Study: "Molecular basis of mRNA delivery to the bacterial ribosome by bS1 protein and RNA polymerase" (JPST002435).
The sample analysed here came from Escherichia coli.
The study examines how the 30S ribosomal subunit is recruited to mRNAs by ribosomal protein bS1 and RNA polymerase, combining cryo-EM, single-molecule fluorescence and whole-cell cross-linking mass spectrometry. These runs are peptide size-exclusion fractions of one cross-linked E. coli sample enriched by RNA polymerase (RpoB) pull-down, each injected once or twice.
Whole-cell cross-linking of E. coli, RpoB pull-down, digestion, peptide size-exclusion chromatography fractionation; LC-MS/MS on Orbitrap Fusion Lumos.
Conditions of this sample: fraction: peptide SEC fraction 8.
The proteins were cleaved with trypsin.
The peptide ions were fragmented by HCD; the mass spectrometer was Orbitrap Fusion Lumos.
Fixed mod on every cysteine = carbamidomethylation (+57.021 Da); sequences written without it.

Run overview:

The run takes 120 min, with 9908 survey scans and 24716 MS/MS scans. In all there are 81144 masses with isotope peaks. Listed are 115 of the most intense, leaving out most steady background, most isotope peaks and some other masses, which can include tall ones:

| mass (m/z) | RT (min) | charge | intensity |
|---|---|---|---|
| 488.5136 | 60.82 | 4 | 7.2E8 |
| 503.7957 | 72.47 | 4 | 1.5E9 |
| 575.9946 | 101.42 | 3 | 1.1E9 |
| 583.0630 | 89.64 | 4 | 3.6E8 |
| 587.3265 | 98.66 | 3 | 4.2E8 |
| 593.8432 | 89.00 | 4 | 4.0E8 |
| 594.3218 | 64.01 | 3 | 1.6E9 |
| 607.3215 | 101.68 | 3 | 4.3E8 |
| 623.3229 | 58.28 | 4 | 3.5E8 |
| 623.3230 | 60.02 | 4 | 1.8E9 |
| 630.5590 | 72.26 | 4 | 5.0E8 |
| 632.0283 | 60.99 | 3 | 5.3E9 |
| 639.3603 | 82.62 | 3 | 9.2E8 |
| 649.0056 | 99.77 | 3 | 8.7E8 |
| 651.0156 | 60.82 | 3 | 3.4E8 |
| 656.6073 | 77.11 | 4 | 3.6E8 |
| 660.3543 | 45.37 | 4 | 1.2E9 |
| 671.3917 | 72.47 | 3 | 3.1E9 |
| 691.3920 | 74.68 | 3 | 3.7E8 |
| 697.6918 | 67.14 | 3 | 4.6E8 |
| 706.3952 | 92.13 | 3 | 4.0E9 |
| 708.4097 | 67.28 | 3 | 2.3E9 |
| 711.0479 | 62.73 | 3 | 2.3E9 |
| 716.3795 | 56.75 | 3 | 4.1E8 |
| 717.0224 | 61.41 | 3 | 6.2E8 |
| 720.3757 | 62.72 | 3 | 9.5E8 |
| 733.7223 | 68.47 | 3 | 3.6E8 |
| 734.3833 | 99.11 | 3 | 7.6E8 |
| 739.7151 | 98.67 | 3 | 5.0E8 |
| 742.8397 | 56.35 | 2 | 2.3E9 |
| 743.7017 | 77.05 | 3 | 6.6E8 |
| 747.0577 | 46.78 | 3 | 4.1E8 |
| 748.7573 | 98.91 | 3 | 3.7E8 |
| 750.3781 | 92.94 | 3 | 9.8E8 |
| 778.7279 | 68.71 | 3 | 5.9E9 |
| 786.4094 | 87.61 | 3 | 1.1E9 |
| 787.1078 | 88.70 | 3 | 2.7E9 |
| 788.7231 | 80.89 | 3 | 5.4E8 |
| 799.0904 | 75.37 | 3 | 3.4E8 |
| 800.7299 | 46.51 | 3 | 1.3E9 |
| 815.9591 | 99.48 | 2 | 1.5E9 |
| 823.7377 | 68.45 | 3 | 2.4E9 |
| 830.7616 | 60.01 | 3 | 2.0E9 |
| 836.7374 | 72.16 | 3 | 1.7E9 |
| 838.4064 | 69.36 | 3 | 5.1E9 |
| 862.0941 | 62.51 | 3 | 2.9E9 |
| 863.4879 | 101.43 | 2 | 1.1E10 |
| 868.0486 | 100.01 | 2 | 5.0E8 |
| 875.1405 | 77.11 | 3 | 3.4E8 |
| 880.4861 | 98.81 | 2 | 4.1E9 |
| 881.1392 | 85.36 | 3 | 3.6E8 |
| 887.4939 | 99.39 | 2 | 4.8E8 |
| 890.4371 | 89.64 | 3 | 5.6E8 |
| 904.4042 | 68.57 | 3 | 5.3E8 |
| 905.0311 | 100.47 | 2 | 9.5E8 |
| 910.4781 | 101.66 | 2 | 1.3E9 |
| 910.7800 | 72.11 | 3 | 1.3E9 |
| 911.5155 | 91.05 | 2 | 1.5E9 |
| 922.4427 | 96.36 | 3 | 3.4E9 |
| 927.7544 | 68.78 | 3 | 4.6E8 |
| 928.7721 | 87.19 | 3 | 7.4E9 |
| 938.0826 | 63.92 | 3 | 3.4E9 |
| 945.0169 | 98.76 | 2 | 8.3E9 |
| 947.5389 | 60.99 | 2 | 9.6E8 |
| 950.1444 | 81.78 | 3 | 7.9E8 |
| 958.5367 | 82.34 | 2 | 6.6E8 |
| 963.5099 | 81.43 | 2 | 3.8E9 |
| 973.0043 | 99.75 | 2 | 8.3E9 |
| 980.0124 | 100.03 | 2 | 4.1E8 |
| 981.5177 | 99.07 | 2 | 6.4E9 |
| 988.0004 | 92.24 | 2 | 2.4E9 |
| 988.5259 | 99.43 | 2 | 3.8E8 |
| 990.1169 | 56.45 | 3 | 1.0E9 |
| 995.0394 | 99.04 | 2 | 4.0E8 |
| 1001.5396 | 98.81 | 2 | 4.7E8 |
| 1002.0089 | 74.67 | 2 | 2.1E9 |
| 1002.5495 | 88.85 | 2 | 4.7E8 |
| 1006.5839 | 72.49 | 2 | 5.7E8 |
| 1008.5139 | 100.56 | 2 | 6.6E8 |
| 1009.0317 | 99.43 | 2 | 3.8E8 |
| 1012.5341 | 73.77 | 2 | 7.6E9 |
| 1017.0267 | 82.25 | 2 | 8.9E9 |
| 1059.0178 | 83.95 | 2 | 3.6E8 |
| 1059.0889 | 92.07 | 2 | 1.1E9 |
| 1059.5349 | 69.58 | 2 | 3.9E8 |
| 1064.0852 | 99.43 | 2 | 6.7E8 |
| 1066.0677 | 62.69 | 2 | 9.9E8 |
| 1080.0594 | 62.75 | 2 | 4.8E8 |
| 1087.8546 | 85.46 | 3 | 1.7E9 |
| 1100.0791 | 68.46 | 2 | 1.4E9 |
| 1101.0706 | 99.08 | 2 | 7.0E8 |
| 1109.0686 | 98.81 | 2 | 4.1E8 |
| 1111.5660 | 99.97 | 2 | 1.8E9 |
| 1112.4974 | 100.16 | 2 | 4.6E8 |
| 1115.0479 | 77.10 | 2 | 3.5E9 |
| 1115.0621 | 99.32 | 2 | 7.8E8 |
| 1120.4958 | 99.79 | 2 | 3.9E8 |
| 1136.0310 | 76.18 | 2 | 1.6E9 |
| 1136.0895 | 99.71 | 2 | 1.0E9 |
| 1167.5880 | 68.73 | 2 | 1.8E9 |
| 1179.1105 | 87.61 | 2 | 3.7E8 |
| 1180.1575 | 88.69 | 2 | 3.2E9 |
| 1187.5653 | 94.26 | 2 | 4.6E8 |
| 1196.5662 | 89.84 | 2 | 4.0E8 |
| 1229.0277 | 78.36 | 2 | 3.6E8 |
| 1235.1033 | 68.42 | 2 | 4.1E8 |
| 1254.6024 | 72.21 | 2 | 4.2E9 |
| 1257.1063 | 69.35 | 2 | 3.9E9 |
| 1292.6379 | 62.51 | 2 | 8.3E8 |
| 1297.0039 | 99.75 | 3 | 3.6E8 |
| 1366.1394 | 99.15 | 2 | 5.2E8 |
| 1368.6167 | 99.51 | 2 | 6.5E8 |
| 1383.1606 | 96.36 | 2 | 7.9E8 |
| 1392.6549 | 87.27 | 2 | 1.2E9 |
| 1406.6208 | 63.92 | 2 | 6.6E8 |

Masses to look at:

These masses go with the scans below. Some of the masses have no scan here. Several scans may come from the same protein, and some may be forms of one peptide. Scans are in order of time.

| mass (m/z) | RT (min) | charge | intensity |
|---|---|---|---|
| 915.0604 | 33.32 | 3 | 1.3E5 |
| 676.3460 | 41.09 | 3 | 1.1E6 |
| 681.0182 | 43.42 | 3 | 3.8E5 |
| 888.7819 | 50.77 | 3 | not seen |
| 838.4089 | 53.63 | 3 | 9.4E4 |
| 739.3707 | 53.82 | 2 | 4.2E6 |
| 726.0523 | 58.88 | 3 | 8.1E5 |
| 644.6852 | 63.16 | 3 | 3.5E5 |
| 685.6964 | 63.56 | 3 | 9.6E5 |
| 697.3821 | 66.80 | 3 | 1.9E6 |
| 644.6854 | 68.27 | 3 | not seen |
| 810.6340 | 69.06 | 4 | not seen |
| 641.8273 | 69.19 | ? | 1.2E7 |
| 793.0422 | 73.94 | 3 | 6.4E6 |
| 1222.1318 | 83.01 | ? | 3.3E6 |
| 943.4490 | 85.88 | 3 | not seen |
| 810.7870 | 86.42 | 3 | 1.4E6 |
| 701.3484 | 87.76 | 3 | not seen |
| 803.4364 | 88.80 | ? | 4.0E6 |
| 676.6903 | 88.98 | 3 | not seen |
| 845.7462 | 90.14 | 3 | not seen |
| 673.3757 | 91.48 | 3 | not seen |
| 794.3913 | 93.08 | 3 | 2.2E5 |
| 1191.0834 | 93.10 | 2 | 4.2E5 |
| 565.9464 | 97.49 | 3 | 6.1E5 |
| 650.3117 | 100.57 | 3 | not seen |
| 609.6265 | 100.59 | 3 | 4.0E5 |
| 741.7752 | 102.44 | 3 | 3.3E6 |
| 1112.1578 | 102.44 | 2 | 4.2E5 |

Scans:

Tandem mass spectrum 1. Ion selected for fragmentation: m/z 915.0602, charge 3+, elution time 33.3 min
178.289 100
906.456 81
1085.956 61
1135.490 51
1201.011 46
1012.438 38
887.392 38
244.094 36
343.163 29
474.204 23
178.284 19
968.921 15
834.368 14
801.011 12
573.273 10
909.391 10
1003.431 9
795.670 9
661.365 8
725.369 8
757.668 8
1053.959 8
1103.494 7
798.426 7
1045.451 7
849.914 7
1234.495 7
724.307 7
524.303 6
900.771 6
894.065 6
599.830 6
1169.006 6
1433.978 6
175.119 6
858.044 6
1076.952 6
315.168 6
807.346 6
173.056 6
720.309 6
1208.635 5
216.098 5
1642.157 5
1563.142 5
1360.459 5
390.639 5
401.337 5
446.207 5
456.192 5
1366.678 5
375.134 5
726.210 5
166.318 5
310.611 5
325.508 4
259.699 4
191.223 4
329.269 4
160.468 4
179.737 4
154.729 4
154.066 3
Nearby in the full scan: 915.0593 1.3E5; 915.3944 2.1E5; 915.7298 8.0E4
Annotation:
y1 175.119
y6 661.365
y7 798.426
y16²⁺ 887.392
y17²⁺ 968.921
y18²⁺ 1012.438
y19²⁺ 1085.956
y20²⁺ 1135.490
y21²⁺ 1201.011
b2 173.056
b3 244.094
b4 343.163
b5 474.204
b6 573.273
b7 720.309
b8 807.346
y18-H2O²⁺ 1003.431
y19-CH4SO²⁺ 1053.959
y19-H2O²⁺ 1076.952
y20-CH4SO²⁺ 1103.494
y21-CH4SO²⁺ 1169.006
b5-H2O 456.192
a3 216.098
a4 315.168
a5 446.207
parent-NH3³⁺ 909.391
Hits:
1. DGAVMVM[+15.9949]SYGNSEEDSQEHTGSQLR: 90%
Source protein: Alkaline phosphatase (phoA, P00634)

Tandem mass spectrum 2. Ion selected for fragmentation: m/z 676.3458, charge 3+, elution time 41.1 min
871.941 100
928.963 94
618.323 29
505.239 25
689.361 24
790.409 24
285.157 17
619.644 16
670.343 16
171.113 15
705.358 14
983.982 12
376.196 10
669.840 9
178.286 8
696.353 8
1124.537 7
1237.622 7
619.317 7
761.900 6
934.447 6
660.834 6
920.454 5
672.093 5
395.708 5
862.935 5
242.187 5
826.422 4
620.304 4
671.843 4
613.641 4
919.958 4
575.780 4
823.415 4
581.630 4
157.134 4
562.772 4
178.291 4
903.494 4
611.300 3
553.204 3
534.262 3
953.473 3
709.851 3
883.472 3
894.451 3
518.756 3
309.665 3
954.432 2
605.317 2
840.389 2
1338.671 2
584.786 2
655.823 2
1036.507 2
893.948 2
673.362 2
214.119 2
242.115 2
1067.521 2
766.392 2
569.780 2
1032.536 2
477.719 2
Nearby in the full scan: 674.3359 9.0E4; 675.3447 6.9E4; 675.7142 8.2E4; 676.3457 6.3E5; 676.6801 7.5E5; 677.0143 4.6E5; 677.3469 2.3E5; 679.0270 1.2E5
Annotation:
y3 376.196
y4 505.239
y5 618.323
y5²⁺ 309.665
y6 689.361
y7 790.409
y7²⁺ 395.708
y8 903.494
y9 1032.536
y12²⁺ 709.851
y13²⁺ 766.392
y14²⁺ 823.415
y15²⁺ 871.941
y15³⁺ 581.630
y16²⁺ 928.963
y16³⁺ 619.644
b2 171.113
b3 285.157
b10 1124.537
b10²⁺ 562.772
b11 1237.622
b11²⁺ 619.317
b12 1338.671
b12²⁺ 669.840
b13²⁺ 705.358
b14²⁺ 761.900
b15²⁺ 826.422
y15-H2O²⁺ 862.935
y16-H2O²⁺ 919.958
y16-NH3²⁺ 920.454
b12-H2O²⁺ 660.834
b13-H2O²⁺ 696.353
parent-H2O³⁺ 670.343
int VN 214.119
Hits:
1. AVNPNIRDDELTAIESNR: 99%
Source protein: RNA polymerase-associated protein RapA (rapA, P60241)

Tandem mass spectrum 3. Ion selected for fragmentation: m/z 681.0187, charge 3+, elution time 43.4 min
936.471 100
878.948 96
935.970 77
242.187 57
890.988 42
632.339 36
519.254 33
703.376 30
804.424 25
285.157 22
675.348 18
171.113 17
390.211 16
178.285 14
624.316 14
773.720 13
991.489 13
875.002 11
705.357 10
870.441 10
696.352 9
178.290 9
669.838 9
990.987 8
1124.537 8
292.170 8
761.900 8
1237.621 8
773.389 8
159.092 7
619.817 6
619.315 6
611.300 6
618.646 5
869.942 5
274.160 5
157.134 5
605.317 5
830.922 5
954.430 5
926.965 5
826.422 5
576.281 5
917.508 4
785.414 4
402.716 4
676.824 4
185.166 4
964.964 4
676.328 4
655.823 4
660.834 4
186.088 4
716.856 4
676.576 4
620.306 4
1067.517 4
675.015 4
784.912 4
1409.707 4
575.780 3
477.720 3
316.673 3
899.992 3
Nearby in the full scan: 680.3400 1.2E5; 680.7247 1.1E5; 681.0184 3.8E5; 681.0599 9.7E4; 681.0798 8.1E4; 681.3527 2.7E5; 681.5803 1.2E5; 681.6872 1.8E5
Relative to scan 2, the neutral mass is about 14.02 Da heavier. Recurring here: that scan's b3, b10, b11, b11²⁺, b12²⁺, b13²⁺, b14²⁺ and b15²⁺. Moved by the same mass, divided by the ion's charge: that scan's y3 to 390.211, y4 to 519.254, y5 to 632.339, y5²⁺ to 316.673, y6 to 703.376.
Annotation:
y3 390.211
y4 519.254
y5 632.339
y5²⁺ 316.673
y6 703.376
y7 804.424
y7²⁺ 402.716
y8 917.508
y12²⁺ 716.856
y15²⁺ 878.948
y16²⁺ 935.970
y16³⁺ 624.316
b2 171.113
b3 285.157
b10 1124.537
b11 1237.621
b11²⁺ 619.315
b12²⁺ 669.838
b13 1409.707
b13²⁺ 705.357
b14²⁺ 761.900
b15²⁺ 826.422
b16²⁺ 869.942
b17²⁺ 926.965
y15-NH3²⁺ 870.441
b12-H2O²⁺ 660.834
b13-H2O²⁺ 696.352
parent-H2O³⁺ 675.015
parent-NH3³⁺ 675.348
b11²⁺+i 619.817
y16²⁺+i 936.471
Hits:
1. AVNPNIRDDELTAIESNR[+14.0157]: 80%
2. AVNPNIRDDELTAIE[+14.0157]SNR: 5%
Source protein: RNA polymerase-associated protein RapA (rapA, P60241)

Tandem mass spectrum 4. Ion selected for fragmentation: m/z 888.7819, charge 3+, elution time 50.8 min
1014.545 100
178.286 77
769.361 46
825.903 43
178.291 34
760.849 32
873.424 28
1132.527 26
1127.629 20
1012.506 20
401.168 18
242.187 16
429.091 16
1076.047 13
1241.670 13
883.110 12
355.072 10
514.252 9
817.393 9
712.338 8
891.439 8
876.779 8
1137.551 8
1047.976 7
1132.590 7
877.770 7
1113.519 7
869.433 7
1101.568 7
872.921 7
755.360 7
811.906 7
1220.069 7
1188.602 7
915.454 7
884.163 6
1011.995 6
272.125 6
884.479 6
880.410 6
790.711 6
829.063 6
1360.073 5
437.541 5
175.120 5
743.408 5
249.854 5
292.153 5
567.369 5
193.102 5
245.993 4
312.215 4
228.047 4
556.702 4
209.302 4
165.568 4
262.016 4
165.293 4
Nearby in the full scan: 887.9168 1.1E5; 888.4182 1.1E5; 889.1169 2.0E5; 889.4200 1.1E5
Annotation:
y1 175.120
y8 1014.545
y9 1127.629
y10 1241.670
y16²⁺ 1011.995
y17²⁺ 1076.047
y18²⁺ 1132.590
b3 272.125
b4 401.168
b5 514.252
b8 884.479
b12²⁺ 712.338
b13²⁺ 769.361
b14²⁺ 825.903
b19²⁺ 1101.568
y19-NH3²⁺ 1188.602
b13-NH3²⁺ 760.849
b14-NH3²⁺ 817.393
b16-NH3²⁺ 915.454
parent-NH3³⁺ 883.110
int IK 242.187
Hits:
1. AAEEIKELCQNHNIPVELIQCR: 90%
Source protein: PTS system galactitol-specific EIIB component (gatB, P37188)

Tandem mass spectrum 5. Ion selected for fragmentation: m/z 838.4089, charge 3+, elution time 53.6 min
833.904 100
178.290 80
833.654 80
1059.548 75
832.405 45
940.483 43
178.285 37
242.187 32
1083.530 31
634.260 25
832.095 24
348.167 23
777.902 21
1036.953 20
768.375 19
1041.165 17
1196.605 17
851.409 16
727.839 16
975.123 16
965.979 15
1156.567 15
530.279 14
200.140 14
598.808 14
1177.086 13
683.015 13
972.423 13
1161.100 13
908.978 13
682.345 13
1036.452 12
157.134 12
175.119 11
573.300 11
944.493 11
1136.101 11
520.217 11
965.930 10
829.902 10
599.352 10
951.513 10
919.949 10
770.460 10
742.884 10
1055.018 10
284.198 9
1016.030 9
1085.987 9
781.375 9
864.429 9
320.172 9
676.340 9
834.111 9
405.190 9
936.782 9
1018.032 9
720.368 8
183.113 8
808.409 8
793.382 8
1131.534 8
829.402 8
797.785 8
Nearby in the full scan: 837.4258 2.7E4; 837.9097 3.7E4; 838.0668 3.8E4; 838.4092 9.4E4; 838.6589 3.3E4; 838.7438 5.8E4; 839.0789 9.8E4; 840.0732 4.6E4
Annotation:
y1 175.119
y5 599.352
y9 1059.548
y9²⁺ 530.279
y10 1196.605
y10²⁺ 598.808
y14²⁺ 777.902
y17²⁺ 940.483
y19²⁺ 1055.018
y20²⁺ 1083.530
y21³⁺ 768.375
b3 348.167
b4 405.190
b5 520.217
b6 634.260
b14²⁺ 727.839
y8-H2O 944.493
a2 183.113
a3 320.172
parent-H2O³⁺ 832.405
Hits:
1. IN[-17.0265]HGDNPLDASTVHPEAYPVVER: 40%
Source protein: Protein YhgF (yhgF, P46837), if the peptide is right

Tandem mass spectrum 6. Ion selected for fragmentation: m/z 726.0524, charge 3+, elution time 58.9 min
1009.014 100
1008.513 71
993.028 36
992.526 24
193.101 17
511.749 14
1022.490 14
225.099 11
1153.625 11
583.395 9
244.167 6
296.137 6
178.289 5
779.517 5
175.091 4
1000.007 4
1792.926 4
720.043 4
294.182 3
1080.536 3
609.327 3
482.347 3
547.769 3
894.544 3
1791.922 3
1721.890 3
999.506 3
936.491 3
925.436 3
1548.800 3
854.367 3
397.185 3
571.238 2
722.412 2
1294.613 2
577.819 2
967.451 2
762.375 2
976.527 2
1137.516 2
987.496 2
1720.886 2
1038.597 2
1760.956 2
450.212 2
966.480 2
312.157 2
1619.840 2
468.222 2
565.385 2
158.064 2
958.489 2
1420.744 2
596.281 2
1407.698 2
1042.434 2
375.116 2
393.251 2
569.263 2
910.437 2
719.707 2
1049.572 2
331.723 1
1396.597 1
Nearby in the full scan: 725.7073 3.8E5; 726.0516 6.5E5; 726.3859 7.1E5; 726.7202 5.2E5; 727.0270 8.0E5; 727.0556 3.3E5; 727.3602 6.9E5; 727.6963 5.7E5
Annotation: none
Hits: unidentified

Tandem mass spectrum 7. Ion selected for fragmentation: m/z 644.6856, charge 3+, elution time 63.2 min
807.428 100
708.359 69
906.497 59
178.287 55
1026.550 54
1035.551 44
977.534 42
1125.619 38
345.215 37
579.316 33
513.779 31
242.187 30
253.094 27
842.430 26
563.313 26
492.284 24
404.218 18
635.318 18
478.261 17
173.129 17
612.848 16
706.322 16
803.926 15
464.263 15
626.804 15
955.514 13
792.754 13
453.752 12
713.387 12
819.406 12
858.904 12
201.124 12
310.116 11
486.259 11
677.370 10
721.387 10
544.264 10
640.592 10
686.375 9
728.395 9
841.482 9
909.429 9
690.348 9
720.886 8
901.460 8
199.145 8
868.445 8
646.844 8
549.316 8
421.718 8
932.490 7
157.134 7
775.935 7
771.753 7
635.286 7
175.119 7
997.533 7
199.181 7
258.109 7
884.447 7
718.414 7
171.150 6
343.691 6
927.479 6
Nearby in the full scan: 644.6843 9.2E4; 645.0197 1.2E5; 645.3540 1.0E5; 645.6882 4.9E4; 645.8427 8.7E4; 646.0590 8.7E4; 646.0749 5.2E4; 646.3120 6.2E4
Annotation:
y3 345.215
y4 492.284
y5 579.316
y6 708.359
y7 807.428
y7²⁺ 404.218
y8 906.497
y8²⁺ 453.752
y9 977.534
b2 242.187
b6 713.387
b7 842.430
b7²⁺ 421.718
b8 955.514
b8²⁺ 478.261
b9 1026.550
b9²⁺ 513.779
b10 1125.619
b10²⁺ 563.313
b11²⁺ 612.848
b12²⁺ 677.370
b13²⁺ 720.886
y6-H2O 690.348
int VV-CO 171.150
int VV 199.145
int QE 258.109
int K[+14.0157]DDL 486.259
b13²⁺+i 721.387
Hits:
1. VK[+14.0157]DDLQELAVVESFPTK: 60%
2. VKD[+14.0157]DLQELAVVESFPTK: 10%
3. VKDD[+14.0157]LQELAVVESFPTK: 10%
Source protein: Translation initiation factor IF-3 (infC, P0A709)

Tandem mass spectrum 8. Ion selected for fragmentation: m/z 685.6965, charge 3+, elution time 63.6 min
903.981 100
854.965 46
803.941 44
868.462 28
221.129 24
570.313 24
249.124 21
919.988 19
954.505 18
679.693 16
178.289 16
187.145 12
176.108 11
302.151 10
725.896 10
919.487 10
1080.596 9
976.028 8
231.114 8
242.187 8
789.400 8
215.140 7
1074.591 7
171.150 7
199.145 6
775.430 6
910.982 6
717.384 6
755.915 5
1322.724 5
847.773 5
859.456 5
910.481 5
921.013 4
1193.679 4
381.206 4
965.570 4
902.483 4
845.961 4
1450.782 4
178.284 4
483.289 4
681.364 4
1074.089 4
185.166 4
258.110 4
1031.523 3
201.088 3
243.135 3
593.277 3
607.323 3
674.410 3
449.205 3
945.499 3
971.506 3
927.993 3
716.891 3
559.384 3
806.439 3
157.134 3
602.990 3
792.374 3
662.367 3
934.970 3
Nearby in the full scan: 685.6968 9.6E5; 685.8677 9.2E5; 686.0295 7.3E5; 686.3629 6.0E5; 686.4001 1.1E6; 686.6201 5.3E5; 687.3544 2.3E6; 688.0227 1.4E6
Annotation: none
Hits: no reliable match

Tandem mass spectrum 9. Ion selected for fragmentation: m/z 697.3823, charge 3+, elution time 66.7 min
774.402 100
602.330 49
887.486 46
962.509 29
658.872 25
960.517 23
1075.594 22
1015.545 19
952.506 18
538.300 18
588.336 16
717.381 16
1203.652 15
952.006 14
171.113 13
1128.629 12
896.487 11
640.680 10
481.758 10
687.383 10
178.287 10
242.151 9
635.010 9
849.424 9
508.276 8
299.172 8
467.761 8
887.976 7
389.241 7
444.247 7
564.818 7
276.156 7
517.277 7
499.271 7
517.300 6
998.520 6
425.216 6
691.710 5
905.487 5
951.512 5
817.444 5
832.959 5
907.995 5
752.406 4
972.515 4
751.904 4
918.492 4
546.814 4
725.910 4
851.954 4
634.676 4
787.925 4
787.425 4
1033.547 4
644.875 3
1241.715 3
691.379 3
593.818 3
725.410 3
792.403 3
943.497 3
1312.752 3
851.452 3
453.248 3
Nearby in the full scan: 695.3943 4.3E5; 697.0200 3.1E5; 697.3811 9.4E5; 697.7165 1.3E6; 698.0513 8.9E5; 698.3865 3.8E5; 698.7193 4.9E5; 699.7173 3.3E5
Annotation:
y2 276.156
y3 389.241
y4 517.300
y5 588.336
y6 717.381
y7 774.402
y8 887.486
y8²⁺ 444.247
y9 1015.545
y9²⁺ 508.276
y10 1128.629
y10²⁺ 564.818
y11 1241.715
y12 1312.752
y13²⁺ 725.410
y16²⁺ 896.487
y17²⁺ 960.517
y17³⁺ 640.680
b2 171.113
b3 299.172
b8 849.424
b8²⁺ 425.216
b9 962.509
b9²⁺ 481.758
b10 1075.594
b10²⁺ 538.300
b11 1203.652
b11²⁺ 602.330
b12²⁺ 658.872
b13²⁺ 687.383
b14²⁺ 751.904
b15²⁺ 787.425
b16²⁺ 851.452
b17²⁺ 907.995
b18²⁺ 972.515
y9-NH3 998.520
y9-H2O²⁺ 499.271
y16-NH3²⁺ 887.976
y17-H2O²⁺ 951.512
y17-NH3²⁺ 952.006
b11-NH3²⁺ 593.818
parent-H2O³⁺ 691.379
parent-NH3³⁺ 691.710
int LQ 242.151
y13²⁺+i 725.910
b14²⁺+i 752.406
b15²⁺+i 787.925
b16²⁺+i 851.954
y17-NH3²⁺+i 952.506
Hits:
1. AVQQDVHAILQLGEAQIEK: 99%
Source protein: RNA polymerase-associated protein RapA (rapA, P60241)

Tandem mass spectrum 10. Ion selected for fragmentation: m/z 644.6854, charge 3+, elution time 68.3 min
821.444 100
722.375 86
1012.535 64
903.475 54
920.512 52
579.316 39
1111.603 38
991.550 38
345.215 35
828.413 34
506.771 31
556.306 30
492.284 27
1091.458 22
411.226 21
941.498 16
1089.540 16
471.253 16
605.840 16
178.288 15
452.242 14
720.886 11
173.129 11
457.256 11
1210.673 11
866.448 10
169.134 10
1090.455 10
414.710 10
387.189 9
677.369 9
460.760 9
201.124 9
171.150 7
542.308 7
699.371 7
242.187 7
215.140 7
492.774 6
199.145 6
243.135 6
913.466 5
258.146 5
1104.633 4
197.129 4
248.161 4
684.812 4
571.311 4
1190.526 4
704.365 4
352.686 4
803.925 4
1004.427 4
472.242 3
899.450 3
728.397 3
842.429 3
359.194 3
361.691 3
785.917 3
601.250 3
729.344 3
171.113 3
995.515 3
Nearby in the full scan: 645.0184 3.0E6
Annotation:
y2 248.161
y3 345.215
y4 492.284
y5 579.316
y6 722.375
y6²⁺ 361.691
y7 821.444
y7²⁺ 411.226
y8 920.512
y8²⁺ 460.760
y9 991.550
y10 1104.633
b5 571.311
b6 699.371
b7 828.413
b7²⁺ 414.710
b8 941.498
b8²⁺ 471.253
b9 1012.535
b9²⁺ 506.771
b10 1111.603
b10²⁺ 556.306
b11 1210.673
b11²⁺ 605.840
b12²⁺ 677.369
b13²⁺ 720.886
y6-H2O 704.365
y6-H2O²⁺ 352.686
y8-NH3²⁺ 452.242
b9-NH3 995.515
int AV 171.113
int VV-CO 171.150
int VV 199.145
int EL-CO 215.140
int EL 243.135
int KDDL 472.242
Hits:
1. VKDDLQELAVVE[+14.0157]SFPTK: 90%
Source protein: Translation initiation factor IF-3 (infC, P0A709)

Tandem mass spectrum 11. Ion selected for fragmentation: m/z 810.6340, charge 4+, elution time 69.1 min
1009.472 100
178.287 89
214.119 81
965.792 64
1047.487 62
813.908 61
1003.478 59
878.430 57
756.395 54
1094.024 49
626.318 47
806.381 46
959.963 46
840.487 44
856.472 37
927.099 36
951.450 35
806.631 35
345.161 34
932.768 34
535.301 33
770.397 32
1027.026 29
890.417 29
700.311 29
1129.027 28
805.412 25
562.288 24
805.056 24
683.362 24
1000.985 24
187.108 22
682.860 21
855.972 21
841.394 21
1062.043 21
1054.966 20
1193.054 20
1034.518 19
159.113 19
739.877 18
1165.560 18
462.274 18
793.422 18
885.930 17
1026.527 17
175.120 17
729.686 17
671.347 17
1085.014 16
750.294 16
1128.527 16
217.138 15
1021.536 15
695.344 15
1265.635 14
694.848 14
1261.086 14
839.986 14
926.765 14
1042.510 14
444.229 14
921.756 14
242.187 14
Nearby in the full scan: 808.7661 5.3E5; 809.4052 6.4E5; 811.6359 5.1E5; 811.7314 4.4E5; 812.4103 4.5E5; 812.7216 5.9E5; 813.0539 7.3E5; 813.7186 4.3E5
Annotation:
y1 175.120
y5 535.301
y10²⁺ 562.288
y11²⁺ 626.318
y12²⁺ 682.860
y13²⁺ 756.395
y14²⁺ 813.908
y15²⁺ 878.430
y16²⁺ 959.963
y17²⁺ 1003.478
y18²⁺ 1085.014
y19²⁺ 1128.527
y21²⁺ 1261.086
y23³⁺ 932.768
y24³⁺ 965.792
y25³⁺ 1009.472
y26³⁺ 1047.487
b2 214.119
b3 345.161
b4 444.229
y16-NH3²⁺ 951.450
parent-NH3⁴⁺ 806.381
y12²⁺+i 683.362
parent-NH3⁴⁺+i 806.631
y19²⁺+i 1129.027
Hits:
1. VNMVQFHQSYSYEDFIQGYRPN[+0.9840]GVGFR: 90%
Source protein: Type IV methyl-directed restriction enzyme EcoKMcrB subunit (mcrB, P15005)

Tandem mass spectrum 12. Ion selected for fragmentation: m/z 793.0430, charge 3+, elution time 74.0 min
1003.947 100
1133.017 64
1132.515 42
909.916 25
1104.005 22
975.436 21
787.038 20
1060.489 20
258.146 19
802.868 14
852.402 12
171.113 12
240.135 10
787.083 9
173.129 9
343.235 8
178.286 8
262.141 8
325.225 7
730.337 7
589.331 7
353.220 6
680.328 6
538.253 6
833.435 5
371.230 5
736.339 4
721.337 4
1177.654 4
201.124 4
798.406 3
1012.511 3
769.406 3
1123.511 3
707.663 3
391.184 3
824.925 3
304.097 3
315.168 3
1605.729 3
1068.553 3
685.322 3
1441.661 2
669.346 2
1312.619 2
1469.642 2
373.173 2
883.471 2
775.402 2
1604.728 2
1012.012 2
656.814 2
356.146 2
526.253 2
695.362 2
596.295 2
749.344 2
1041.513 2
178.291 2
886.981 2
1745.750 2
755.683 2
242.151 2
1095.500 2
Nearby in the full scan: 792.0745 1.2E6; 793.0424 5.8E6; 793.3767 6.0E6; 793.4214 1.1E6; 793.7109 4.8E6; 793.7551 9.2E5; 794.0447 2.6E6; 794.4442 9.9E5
Annotation:
y2 262.141
y3 391.184
y4 538.253
y5 685.322
y6 798.406
y10 1312.619
y10²⁺ 656.814
y11 1441.661
y11²⁺ 721.337
y12 1604.728
y12²⁺ 802.868
y13²⁺ 852.402
y14²⁺ 909.916
y15²⁺ 975.436
y16²⁺ 1003.947
y17²⁺ 1060.489
y18²⁺ 1104.005
y18³⁺ 736.339
y19²⁺ 1132.515
b2 171.113
b3 258.146
b4 371.230
y3-H2O 373.173
y18-NH3²⁺ 1095.500
y19-H2O²⁺ 1123.511
b3-H2O 240.135
b4-H2O 353.220
a4 343.235
parent-H2O³⁺ 787.038
int SL-CO 173.129
int SL 201.124
int GMD 304.097
int GSLG 315.168
y19²⁺+i 1133.017
y12+i 1605.729
Hits:
1. IGSLGMDVYENERDLFFEDK: 99%
Source protein: D-lactate dehydrogenase (ldhA, P52643)

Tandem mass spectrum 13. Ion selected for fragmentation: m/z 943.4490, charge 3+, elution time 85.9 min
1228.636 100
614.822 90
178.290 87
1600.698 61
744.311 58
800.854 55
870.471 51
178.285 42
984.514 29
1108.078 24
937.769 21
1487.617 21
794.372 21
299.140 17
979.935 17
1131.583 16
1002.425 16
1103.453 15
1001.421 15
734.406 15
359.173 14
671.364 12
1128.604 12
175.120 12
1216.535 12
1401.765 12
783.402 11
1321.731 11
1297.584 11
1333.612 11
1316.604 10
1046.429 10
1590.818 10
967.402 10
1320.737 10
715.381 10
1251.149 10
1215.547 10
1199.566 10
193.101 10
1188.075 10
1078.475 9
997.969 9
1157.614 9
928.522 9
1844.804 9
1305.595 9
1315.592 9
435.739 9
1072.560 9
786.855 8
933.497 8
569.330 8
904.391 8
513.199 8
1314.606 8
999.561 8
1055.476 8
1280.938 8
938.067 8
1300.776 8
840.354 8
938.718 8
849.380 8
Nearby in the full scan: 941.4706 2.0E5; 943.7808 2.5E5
Annotation:
y1 175.120
y7 870.471
y7²⁺ 435.739
y8 984.514
y9 1131.583
y10 1228.636
y10²⁺ 614.822
y11²⁺ 671.364
b9 1078.475
b12 1487.617
b12²⁺ 744.311
b13 1600.698
b13²⁺ 800.854
b14²⁺ 849.380
b15 1844.804
b16²⁺ 979.935
parent-NH3³⁺ 937.769
int PFN 359.173
Hits:
1. NFQFASHM[+15.9949]VM[+15.9949]FDLPFNPDLLEQR: 90%
Source protein: RNA polymerase-associated protein RapA (rapA, P60241)

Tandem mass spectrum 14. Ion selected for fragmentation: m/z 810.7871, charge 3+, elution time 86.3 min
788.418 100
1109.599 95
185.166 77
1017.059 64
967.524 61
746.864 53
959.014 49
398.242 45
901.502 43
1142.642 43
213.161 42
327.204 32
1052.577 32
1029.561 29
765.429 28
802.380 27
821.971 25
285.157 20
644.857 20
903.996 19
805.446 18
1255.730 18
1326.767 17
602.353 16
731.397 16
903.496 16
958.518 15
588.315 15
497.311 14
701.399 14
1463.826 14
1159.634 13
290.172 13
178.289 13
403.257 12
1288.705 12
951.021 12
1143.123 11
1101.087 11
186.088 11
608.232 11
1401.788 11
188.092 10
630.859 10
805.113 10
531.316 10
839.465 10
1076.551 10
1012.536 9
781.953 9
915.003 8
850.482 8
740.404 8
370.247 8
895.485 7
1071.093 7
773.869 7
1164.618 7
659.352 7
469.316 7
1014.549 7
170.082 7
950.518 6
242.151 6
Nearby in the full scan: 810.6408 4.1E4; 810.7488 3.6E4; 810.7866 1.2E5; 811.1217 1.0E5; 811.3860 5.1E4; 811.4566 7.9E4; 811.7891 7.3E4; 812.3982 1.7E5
Annotation:
y2 290.172
y3 403.257
y4 531.316
y5 602.353
y6 731.397
y7 788.418
y8 901.502
y9 1029.561
y10 1142.642
y11 1255.730
y12 1326.767
y13 1463.826
y14²⁺ 781.953
y15²⁺ 839.465
y16²⁺ 903.496
y18²⁺ 1017.059
y19²⁺ 1052.577
y20²⁺ 1109.599
b2 213.161
b3 327.204
b4 398.242
b5 497.311
b9 967.524
b11²⁺ 588.315
b12 1288.705
b12²⁺ 644.857
b13 1401.788
b13²⁺ 701.399
b14²⁺ 765.429
b15²⁺ 821.971
b16²⁺ 850.482
b17²⁺ 915.003
b18²⁺ 950.518
b19²⁺ 1014.549
b20²⁺ 1071.093
y9-NH3 1012.536
y17-H2O²⁺ 958.518
y17-NH3²⁺ 959.014
y20-NH3²⁺ 1101.087
a2 185.166
a4 370.247
a5 469.316
parent-NH3³⁺ 805.113
int NA 186.088
int LQ 242.151
int VNA 285.157
parent-NH3³⁺+i 805.446
y16²⁺+i 903.996
b18²⁺+i 951.021
Hits:
1. LVNAVQQDVHAILQLGEAQIE[+14.0157]K: 90%
Source protein: RNA polymerase-associated protein RapA (rapA, P60241)

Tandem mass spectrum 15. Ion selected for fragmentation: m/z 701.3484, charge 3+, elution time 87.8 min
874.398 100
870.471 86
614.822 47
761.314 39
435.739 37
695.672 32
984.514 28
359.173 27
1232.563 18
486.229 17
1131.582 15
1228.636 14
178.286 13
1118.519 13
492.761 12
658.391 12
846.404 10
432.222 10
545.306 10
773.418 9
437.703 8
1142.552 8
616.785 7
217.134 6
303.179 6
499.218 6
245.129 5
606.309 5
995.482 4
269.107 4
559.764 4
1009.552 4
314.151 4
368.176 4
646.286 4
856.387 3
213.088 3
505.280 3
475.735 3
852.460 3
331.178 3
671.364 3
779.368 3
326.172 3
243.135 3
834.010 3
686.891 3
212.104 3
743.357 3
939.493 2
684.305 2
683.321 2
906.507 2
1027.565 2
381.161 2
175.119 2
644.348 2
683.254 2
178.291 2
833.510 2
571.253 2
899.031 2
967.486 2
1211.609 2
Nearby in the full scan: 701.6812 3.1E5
Against scan 13, the neutral mass is about 726.30 Da lighter. Recurring here: that scan's y1, y7, y7²⁺, y8, y9, y10, y10²⁺ and y11²⁺. Shifted by that mass, divided by the ion's charge: scan 13's b12 to 761.314 (b6 here), b12²⁺ to 381.161 (b6²⁺ here), b13 to 874.398 (b7 here), b13²⁺ to 437.703 (b7²⁺ here), b14²⁺ to 486.229 (b8²⁺ here).
Annotation:
y1 175.119
y2 303.179
y3 432.222
y4 545.306
y5 658.391
y6 773.418
y7 870.471
y7²⁺ 435.739
y8 984.514
y8²⁺ 492.761
y9 1131.582
y10 1228.636
y10²⁺ 614.822
y11²⁺ 671.364
b2 269.107
b3 368.176
b4 499.218
b5 646.286
b6 761.314
b6²⁺ 381.161
b7 874.398
b7²⁺ 437.703
b8²⁺ 486.229
b9 1118.519
b9²⁺ 559.764
b10 1232.563
b10²⁺ 616.785
b13²⁺ 779.368
y7-H2O 852.460
y8-NH3 967.486
y10-NH3 1211.609
y10-NH3²⁺ 606.309
b7-H2O 856.387
a7 846.404
parent-NH3³⁺ 695.672
int NP 212.104
int PD 213.088
int PF-CO 217.134
int LE 243.135
int PF 245.129
int DLP 326.172
int PFN 359.173
int PFNPD 571.253
Hits:
1. HMVMFDLPFNPDLLEQR: 99%
Source protein: RNA polymerase-associated protein RapA (rapA, P60241)

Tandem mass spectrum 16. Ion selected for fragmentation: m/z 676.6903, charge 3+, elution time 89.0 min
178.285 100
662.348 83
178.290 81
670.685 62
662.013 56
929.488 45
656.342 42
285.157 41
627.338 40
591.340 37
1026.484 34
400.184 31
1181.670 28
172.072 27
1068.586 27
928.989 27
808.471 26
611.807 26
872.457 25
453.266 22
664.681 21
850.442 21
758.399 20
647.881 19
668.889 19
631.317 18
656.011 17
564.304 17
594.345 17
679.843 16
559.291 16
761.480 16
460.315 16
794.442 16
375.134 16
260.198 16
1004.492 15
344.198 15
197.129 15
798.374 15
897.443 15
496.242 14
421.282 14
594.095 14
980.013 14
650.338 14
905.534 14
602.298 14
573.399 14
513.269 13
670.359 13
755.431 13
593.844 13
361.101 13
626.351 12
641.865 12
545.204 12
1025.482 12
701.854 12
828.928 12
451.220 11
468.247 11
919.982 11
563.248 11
Annotation:
y2 260.198
y4 460.315
y5 573.399
y7 761.480
y9 905.534
y9²⁺ 453.266
y14²⁺ 701.854
y15²⁺ 758.399
y17²⁺ 872.457
y18²⁺ 928.989
b2 172.072
b3 285.157
b4 400.184
b5 513.269
b6 626.351
y18-H2O²⁺ 919.982
b5-NH3 496.242
parent-H2O³⁺ 670.685
y18²⁺+i 929.488
Hits:
1. NGLDLILSGDTGSSTISLLK plus an aluminium ion in place of three protons (+23.958 Da), site not determined: 90%
Source protein: RNA polymerase-associated protein RapA (rapA, P60241)

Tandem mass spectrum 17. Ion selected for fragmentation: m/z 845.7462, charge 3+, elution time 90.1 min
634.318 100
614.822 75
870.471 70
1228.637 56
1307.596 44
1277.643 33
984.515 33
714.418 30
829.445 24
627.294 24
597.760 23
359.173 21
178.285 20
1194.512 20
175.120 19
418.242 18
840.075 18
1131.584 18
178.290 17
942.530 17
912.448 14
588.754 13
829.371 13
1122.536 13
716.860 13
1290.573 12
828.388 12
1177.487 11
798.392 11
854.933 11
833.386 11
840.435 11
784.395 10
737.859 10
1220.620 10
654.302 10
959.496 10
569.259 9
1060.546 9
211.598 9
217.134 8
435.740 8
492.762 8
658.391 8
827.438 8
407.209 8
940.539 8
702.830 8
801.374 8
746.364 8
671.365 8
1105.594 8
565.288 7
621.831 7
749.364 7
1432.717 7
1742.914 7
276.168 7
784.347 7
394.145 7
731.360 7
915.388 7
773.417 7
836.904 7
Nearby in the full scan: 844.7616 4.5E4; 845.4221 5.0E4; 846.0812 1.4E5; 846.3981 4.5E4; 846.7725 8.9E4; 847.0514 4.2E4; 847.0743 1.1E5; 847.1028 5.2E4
Compared with scan 15, this peptide measures about 433.19 Da heavier. Shared peaks include that scan's y7, y7²⁺, y8, y8²⁺, y9, y10, y10²⁺ and y11²⁺. Moved by the same mass, divided by the ion's charge: that scan's b3 to 801.374 (b7 here), b6 to 1194.512 (b10 here), b6²⁺ to 597.760 (b10²⁺ here), b7 to 1307.596 (b11 here), b7²⁺ to 654.302 (b11²⁺ here).
Annotation:
y1 175.120
y5 658.391
y6 773.417
y7 870.471
y7²⁺ 435.740
y8 984.515
y8²⁺ 492.762
y9 1131.584
y10 1228.637
y10²⁺ 614.822
y11²⁺ 671.365
b7 801.374
b10 1194.512
b10²⁺ 597.760
b11 1307.596
b11²⁺ 654.302
b12²⁺ 702.830
b14²⁺ 833.386
b7-NH3 784.347
b8-NH3 915.388
b10-NH3 1177.487
b10-H2O²⁺ 588.754
b11-NH3 1290.573
parent-NH3³⁺ 840.075
int PFN 359.173
int MFD 394.145
Hits:
1. QFASHMVMFDLPFNPDLLEQR: 90%
Source protein: RNA polymerase-associated protein RapA (rapA, P60241)

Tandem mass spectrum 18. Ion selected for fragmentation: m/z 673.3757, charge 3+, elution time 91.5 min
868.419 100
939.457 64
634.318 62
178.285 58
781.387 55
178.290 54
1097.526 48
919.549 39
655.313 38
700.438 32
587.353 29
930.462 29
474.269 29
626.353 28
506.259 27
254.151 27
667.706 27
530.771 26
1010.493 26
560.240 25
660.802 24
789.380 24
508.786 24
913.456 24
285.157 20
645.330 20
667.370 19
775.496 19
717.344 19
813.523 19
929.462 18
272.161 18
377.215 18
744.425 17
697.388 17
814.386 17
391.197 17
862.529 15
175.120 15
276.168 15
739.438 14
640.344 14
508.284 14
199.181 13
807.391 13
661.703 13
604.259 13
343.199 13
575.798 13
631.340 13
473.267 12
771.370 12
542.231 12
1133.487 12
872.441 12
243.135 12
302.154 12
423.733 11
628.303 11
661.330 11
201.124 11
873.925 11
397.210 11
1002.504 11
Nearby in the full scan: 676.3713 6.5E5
Annotation: none
Hits: no confident match

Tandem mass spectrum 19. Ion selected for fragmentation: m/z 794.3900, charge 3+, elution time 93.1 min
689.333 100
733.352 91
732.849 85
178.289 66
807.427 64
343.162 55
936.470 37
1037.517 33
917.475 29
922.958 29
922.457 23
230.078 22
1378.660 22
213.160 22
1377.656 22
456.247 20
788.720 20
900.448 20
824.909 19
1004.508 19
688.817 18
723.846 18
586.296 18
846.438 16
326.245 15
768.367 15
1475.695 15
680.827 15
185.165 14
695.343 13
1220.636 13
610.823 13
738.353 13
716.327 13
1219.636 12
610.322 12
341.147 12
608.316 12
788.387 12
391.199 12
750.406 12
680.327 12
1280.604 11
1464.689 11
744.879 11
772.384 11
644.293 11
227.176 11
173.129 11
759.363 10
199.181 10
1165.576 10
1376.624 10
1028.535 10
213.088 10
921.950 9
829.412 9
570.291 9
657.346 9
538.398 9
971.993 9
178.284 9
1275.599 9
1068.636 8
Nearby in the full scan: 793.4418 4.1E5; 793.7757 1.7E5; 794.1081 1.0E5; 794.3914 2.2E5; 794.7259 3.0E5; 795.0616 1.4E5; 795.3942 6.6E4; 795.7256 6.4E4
Annotation:
y6 750.406
y7 807.427
y8 936.470
y9 1037.517
y10 1165.576
y11 1280.604
y12 1377.656
y12²⁺ 689.333
y13 1464.689
y13²⁺ 732.849
y14²⁺ 768.367
y15²⁺ 824.909
b2 230.078
b3 343.162
b4 456.247
b5 570.291
b6 733.352
b7 846.438
b8 917.475
b9 1004.508
y12-H2O²⁺ 680.327
y13-H2O²⁺ 723.846
y14-H2O²⁺ 759.363
b6-NH3 716.327
b7-NH3 829.412
b8-NH3 900.448
parent-H2O³⁺ 788.387
parent-NH3³⁺ 788.720
int LI-CO 199.181
int PD 213.088
int LI 227.176
int PDQ 341.147
int INY 391.199
y12-H2O²⁺+i 680.827
y12+i 1378.660
Hits:
1. NDLINYLASPDQTEGFDDLIK: 99%
Source protein: RNA polymerase-associated protein RapA (rapA, P60241)

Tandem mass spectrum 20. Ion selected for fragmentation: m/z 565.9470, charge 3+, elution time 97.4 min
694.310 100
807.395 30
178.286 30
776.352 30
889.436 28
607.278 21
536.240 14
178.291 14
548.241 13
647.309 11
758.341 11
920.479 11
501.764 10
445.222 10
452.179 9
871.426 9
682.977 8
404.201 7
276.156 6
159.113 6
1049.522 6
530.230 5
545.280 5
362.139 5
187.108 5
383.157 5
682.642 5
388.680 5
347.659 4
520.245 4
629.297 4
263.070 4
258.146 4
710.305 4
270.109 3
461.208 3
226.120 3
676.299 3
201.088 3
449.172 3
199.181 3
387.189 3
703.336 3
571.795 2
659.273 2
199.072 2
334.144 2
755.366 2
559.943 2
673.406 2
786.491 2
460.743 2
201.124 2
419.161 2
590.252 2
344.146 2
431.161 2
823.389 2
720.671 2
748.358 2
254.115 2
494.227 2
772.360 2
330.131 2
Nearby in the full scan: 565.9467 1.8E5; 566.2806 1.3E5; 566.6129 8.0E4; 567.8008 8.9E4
Annotation:
y2 276.156
y4 536.240
y5 607.278
y6 694.310
y6²⁺ 347.659
y7 807.395
y7²⁺ 404.201
y8 920.479
y8²⁺ 460.743
y9 1049.522
y13²⁺ 755.366
b2 187.108
b3 334.144
b4 449.172
b5 548.241
b6 647.309
b7 776.352
b8 889.436
y2-H2O 258.146
y3-H2O 387.189
y5-NH3 590.252
y6-H2O 676.299
b4-H2O 431.161
b5-H2O 530.230
b6-H2O 629.297
b7-H2O 758.341
b8-H2O 871.426
a2 159.113
a5 520.245
a7 748.358
parent-H2O³⁺ 559.943
int IS 201.124
int M[+15.9949]D 263.070
int VM[+15.9949]D 362.139
int SAME 419.161
int VM[+15.9949]DV 461.208
Hits:
1. SVM[+15.9949]DVVELISAMEEK: 99%
Source protein: Large ribosomal subunit protein bL12 (rplL, P0A7K4)

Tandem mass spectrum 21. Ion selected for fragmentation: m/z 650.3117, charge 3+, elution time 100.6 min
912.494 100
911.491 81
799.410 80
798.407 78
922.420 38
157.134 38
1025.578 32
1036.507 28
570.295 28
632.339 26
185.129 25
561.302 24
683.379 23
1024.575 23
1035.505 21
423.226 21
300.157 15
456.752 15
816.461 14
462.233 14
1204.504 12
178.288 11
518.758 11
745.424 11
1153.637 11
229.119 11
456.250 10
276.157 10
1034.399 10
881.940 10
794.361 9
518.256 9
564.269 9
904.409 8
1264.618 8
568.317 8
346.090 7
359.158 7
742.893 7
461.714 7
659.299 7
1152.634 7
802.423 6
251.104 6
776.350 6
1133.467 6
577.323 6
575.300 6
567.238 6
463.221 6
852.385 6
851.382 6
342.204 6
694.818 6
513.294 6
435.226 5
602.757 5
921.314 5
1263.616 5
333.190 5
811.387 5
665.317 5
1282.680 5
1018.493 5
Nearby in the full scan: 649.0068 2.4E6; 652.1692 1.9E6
Annotation:
y3 333.190
y4 462.233
y5 561.302
y6 632.339
y7 745.424
y8 816.461
y15²⁺ 802.423
b3 346.090
b8 921.314
b9 1034.399
b10 1133.467
b11 1204.504
Hits:
1. DDDPSFDELVALAVETGR: 90%
Source protein: PTS system mannose-specific EIIAB component (manX, P69799)
Likely co-fragmented peptide: ALNYTTEQILDLFFEK (3+, m/z 649.01): b2 185.129, y2 276.157, y3 423.226, y4 570.295, y5 683.379, y6 798.407, y7 911.491, y8 1024.575, y9 1152.634

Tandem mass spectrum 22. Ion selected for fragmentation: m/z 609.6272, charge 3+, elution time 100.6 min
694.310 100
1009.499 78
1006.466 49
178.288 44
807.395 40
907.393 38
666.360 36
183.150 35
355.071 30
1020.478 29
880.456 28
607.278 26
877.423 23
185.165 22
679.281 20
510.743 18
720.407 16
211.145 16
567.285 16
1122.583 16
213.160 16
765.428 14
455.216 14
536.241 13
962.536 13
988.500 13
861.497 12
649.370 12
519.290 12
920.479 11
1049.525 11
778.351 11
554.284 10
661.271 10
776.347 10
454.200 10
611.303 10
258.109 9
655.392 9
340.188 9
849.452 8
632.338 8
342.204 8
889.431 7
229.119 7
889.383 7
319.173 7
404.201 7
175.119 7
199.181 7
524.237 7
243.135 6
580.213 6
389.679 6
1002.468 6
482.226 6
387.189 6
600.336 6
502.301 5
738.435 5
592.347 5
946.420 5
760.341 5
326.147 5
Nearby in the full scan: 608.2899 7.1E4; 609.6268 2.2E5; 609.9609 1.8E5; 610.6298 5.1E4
Against scan 20, the neutral mass is about 131.04 Da heavier. Recurring here: scan 20's y4, y5, y6, y7, y7²⁺, y8 and y9. Shifted by that mass: scan 20's b4 to 580.213 (b5 here), b5 to 679.281 (b6 here), b6 to 778.351 (b7 here), b7 to 907.393 (b8 here), b8 to 1020.478 (b9 here).
Annotation:
y4 536.241
y5 607.278
y6 694.310
y7 807.395
y7²⁺ 404.201
y8 920.479
y9 1049.525
b5 580.213
b6 679.281
b7 778.351
b8 907.393
b9 1020.478
y3-H2O 387.189
b6-H2O 661.271
b7-H2O 760.341
b8-H2O 889.383
b9-H2O 1002.468
int VEL 342.204
Hits:
1. MSVM[+15.9949]DVVELISAMEEK: 80%
2. M[+15.9949]SVMDVVELISAMEEK: 20%
Source protein: Large ribosomal subunit protein bL12 (rplL, P0A7K4)

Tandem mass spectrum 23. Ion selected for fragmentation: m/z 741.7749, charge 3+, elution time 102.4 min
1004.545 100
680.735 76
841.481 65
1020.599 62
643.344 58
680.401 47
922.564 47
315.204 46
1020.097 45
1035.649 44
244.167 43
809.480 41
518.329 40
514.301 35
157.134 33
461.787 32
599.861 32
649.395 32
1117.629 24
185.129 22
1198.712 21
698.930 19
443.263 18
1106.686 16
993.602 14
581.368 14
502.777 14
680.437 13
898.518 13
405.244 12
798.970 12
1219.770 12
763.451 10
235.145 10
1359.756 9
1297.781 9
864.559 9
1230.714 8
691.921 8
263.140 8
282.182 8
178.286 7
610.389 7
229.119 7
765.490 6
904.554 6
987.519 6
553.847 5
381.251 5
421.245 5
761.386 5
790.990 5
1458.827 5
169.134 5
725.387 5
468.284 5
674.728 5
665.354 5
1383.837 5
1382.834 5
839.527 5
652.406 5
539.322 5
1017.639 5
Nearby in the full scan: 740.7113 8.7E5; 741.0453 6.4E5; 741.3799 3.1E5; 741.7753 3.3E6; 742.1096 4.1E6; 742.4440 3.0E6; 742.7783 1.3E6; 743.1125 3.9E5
Annotation:
y2 244.167
y3 315.204
y4 443.263
y5 514.301
y6 643.344
y8 841.481
y8²⁺ 421.245
y9 1004.545
y9²⁺ 502.777
y10 1117.629
y11 1230.714
y12 1359.756
y13 1458.827
y19²⁺ 1020.097
y19³⁺ 680.401
b2 185.129
b3 282.182
b4 381.251
b6 539.322
b7 652.406
b8 765.490
b9 864.559
b10 993.602
b11 1106.686
b12 1219.770
b13 1382.834
y7-NH3 725.387
y9-NH3 987.519
a2 157.134
int VE 229.119
int YV-CO 235.145
int YV 263.140
int PVGTL 468.284
int PVGTLL 581.368
y19³⁺+i 680.735
y19²⁺+i 1020.599
b13+i 1383.837
Hits:
1. ALPVGTLLVELIYVVEAQAPK: 99%
Source protein: RNA polymerase-associated protein RapA (rapA, P60241)

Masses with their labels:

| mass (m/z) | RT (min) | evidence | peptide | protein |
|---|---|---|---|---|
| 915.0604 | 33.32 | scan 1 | DGAVMVM[+15.9949]SYGNSEEDSQEHTGSQLR | phoA |
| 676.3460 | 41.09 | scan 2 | AVNPNIRDDELTAIESNR | rapA |
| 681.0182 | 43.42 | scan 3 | AVNPNIRDDELTAIESNR[+14.0157] (site uncertain) | rapA |
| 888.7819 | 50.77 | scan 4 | AAEEIKELCQNHNIPVELIQCR | gatB |
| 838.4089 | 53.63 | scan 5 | IN[-17.0265]HGDNPLDASTVHPEAYPVVER (only a guess) | yhgF, if the peptide is right |
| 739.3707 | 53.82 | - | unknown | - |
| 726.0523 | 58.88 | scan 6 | unknown | - |
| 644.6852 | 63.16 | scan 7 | VK[+14.0157]DDLQELAVVESFPTK (site uncertain) | infC |
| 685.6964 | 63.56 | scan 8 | unknown | - |
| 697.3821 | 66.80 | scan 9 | AVQQDVHAILQLGEAQIEK | rapA |
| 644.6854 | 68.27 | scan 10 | VKDDLQELAVVE[+14.0157]SFPTK | infC |
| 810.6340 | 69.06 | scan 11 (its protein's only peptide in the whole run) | VNMVQFHQSYSYEDFIQGYRPN[+0.9840]GVGFR | mcrB (rests on one peptide) |
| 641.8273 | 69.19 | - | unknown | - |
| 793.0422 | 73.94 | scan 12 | IGSLGMDVYENERDLFFEDK | ldhA |
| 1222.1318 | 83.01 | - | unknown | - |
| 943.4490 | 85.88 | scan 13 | NFQFASHM[+15.9949]VM[+15.9949]FDLPFNPDLLEQR | rapA |
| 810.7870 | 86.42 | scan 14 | LVNAVQQDVHAILQLGEAQIE[+14.0157]K | rapA |
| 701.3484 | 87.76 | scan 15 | HMVMFDLPFNPDLLEQR | rapA |
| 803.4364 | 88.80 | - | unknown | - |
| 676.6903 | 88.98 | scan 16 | NGLDLILSGDTGSSTISLLK plus an aluminium ion in place of three protons (+23.958 Da), site not determined | rapA |
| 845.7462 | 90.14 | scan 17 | QFASHMVMFDLPFNPDLLEQR | rapA |
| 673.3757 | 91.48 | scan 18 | unknown | - |
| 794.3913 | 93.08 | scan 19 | NDLINYLASPDQTEGFDDLIK | rapA |
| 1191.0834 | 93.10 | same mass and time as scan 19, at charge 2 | NDLINYLASPDQTEGFDDLIK | rapA |
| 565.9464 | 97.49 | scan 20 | SVM[+15.9949]DVVELISAMEEK | rplL |
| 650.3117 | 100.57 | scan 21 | DDDPSFDELVALAVETGR | manX |
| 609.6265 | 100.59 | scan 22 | MSVM[+15.9949]DVVELISAMEEK (site uncertain) | rplL |
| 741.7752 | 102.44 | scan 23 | ALPVGTLLVELIYVVEAQAPK | rapA |
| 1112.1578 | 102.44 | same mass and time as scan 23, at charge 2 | ALPVGTLLVELIYVVEAQAPK | rapA |

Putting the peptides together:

- Scans 2, 3, 9, 13, 14, 15, 16, 17, 19 and 23: 9 peptides of RNA polymerase-associated protein RapA (rapA, P60241). These scans cover residues 571-593, 648-668, 786-805, 808-828, 876-897 and 926-943 of its 968 residues.
- Scans 20 and 22: 2 peptides of Large ribosomal subunit protein bL12 (rplL, P0A7K4). These scans cover residues 15-30 of its 121 residues.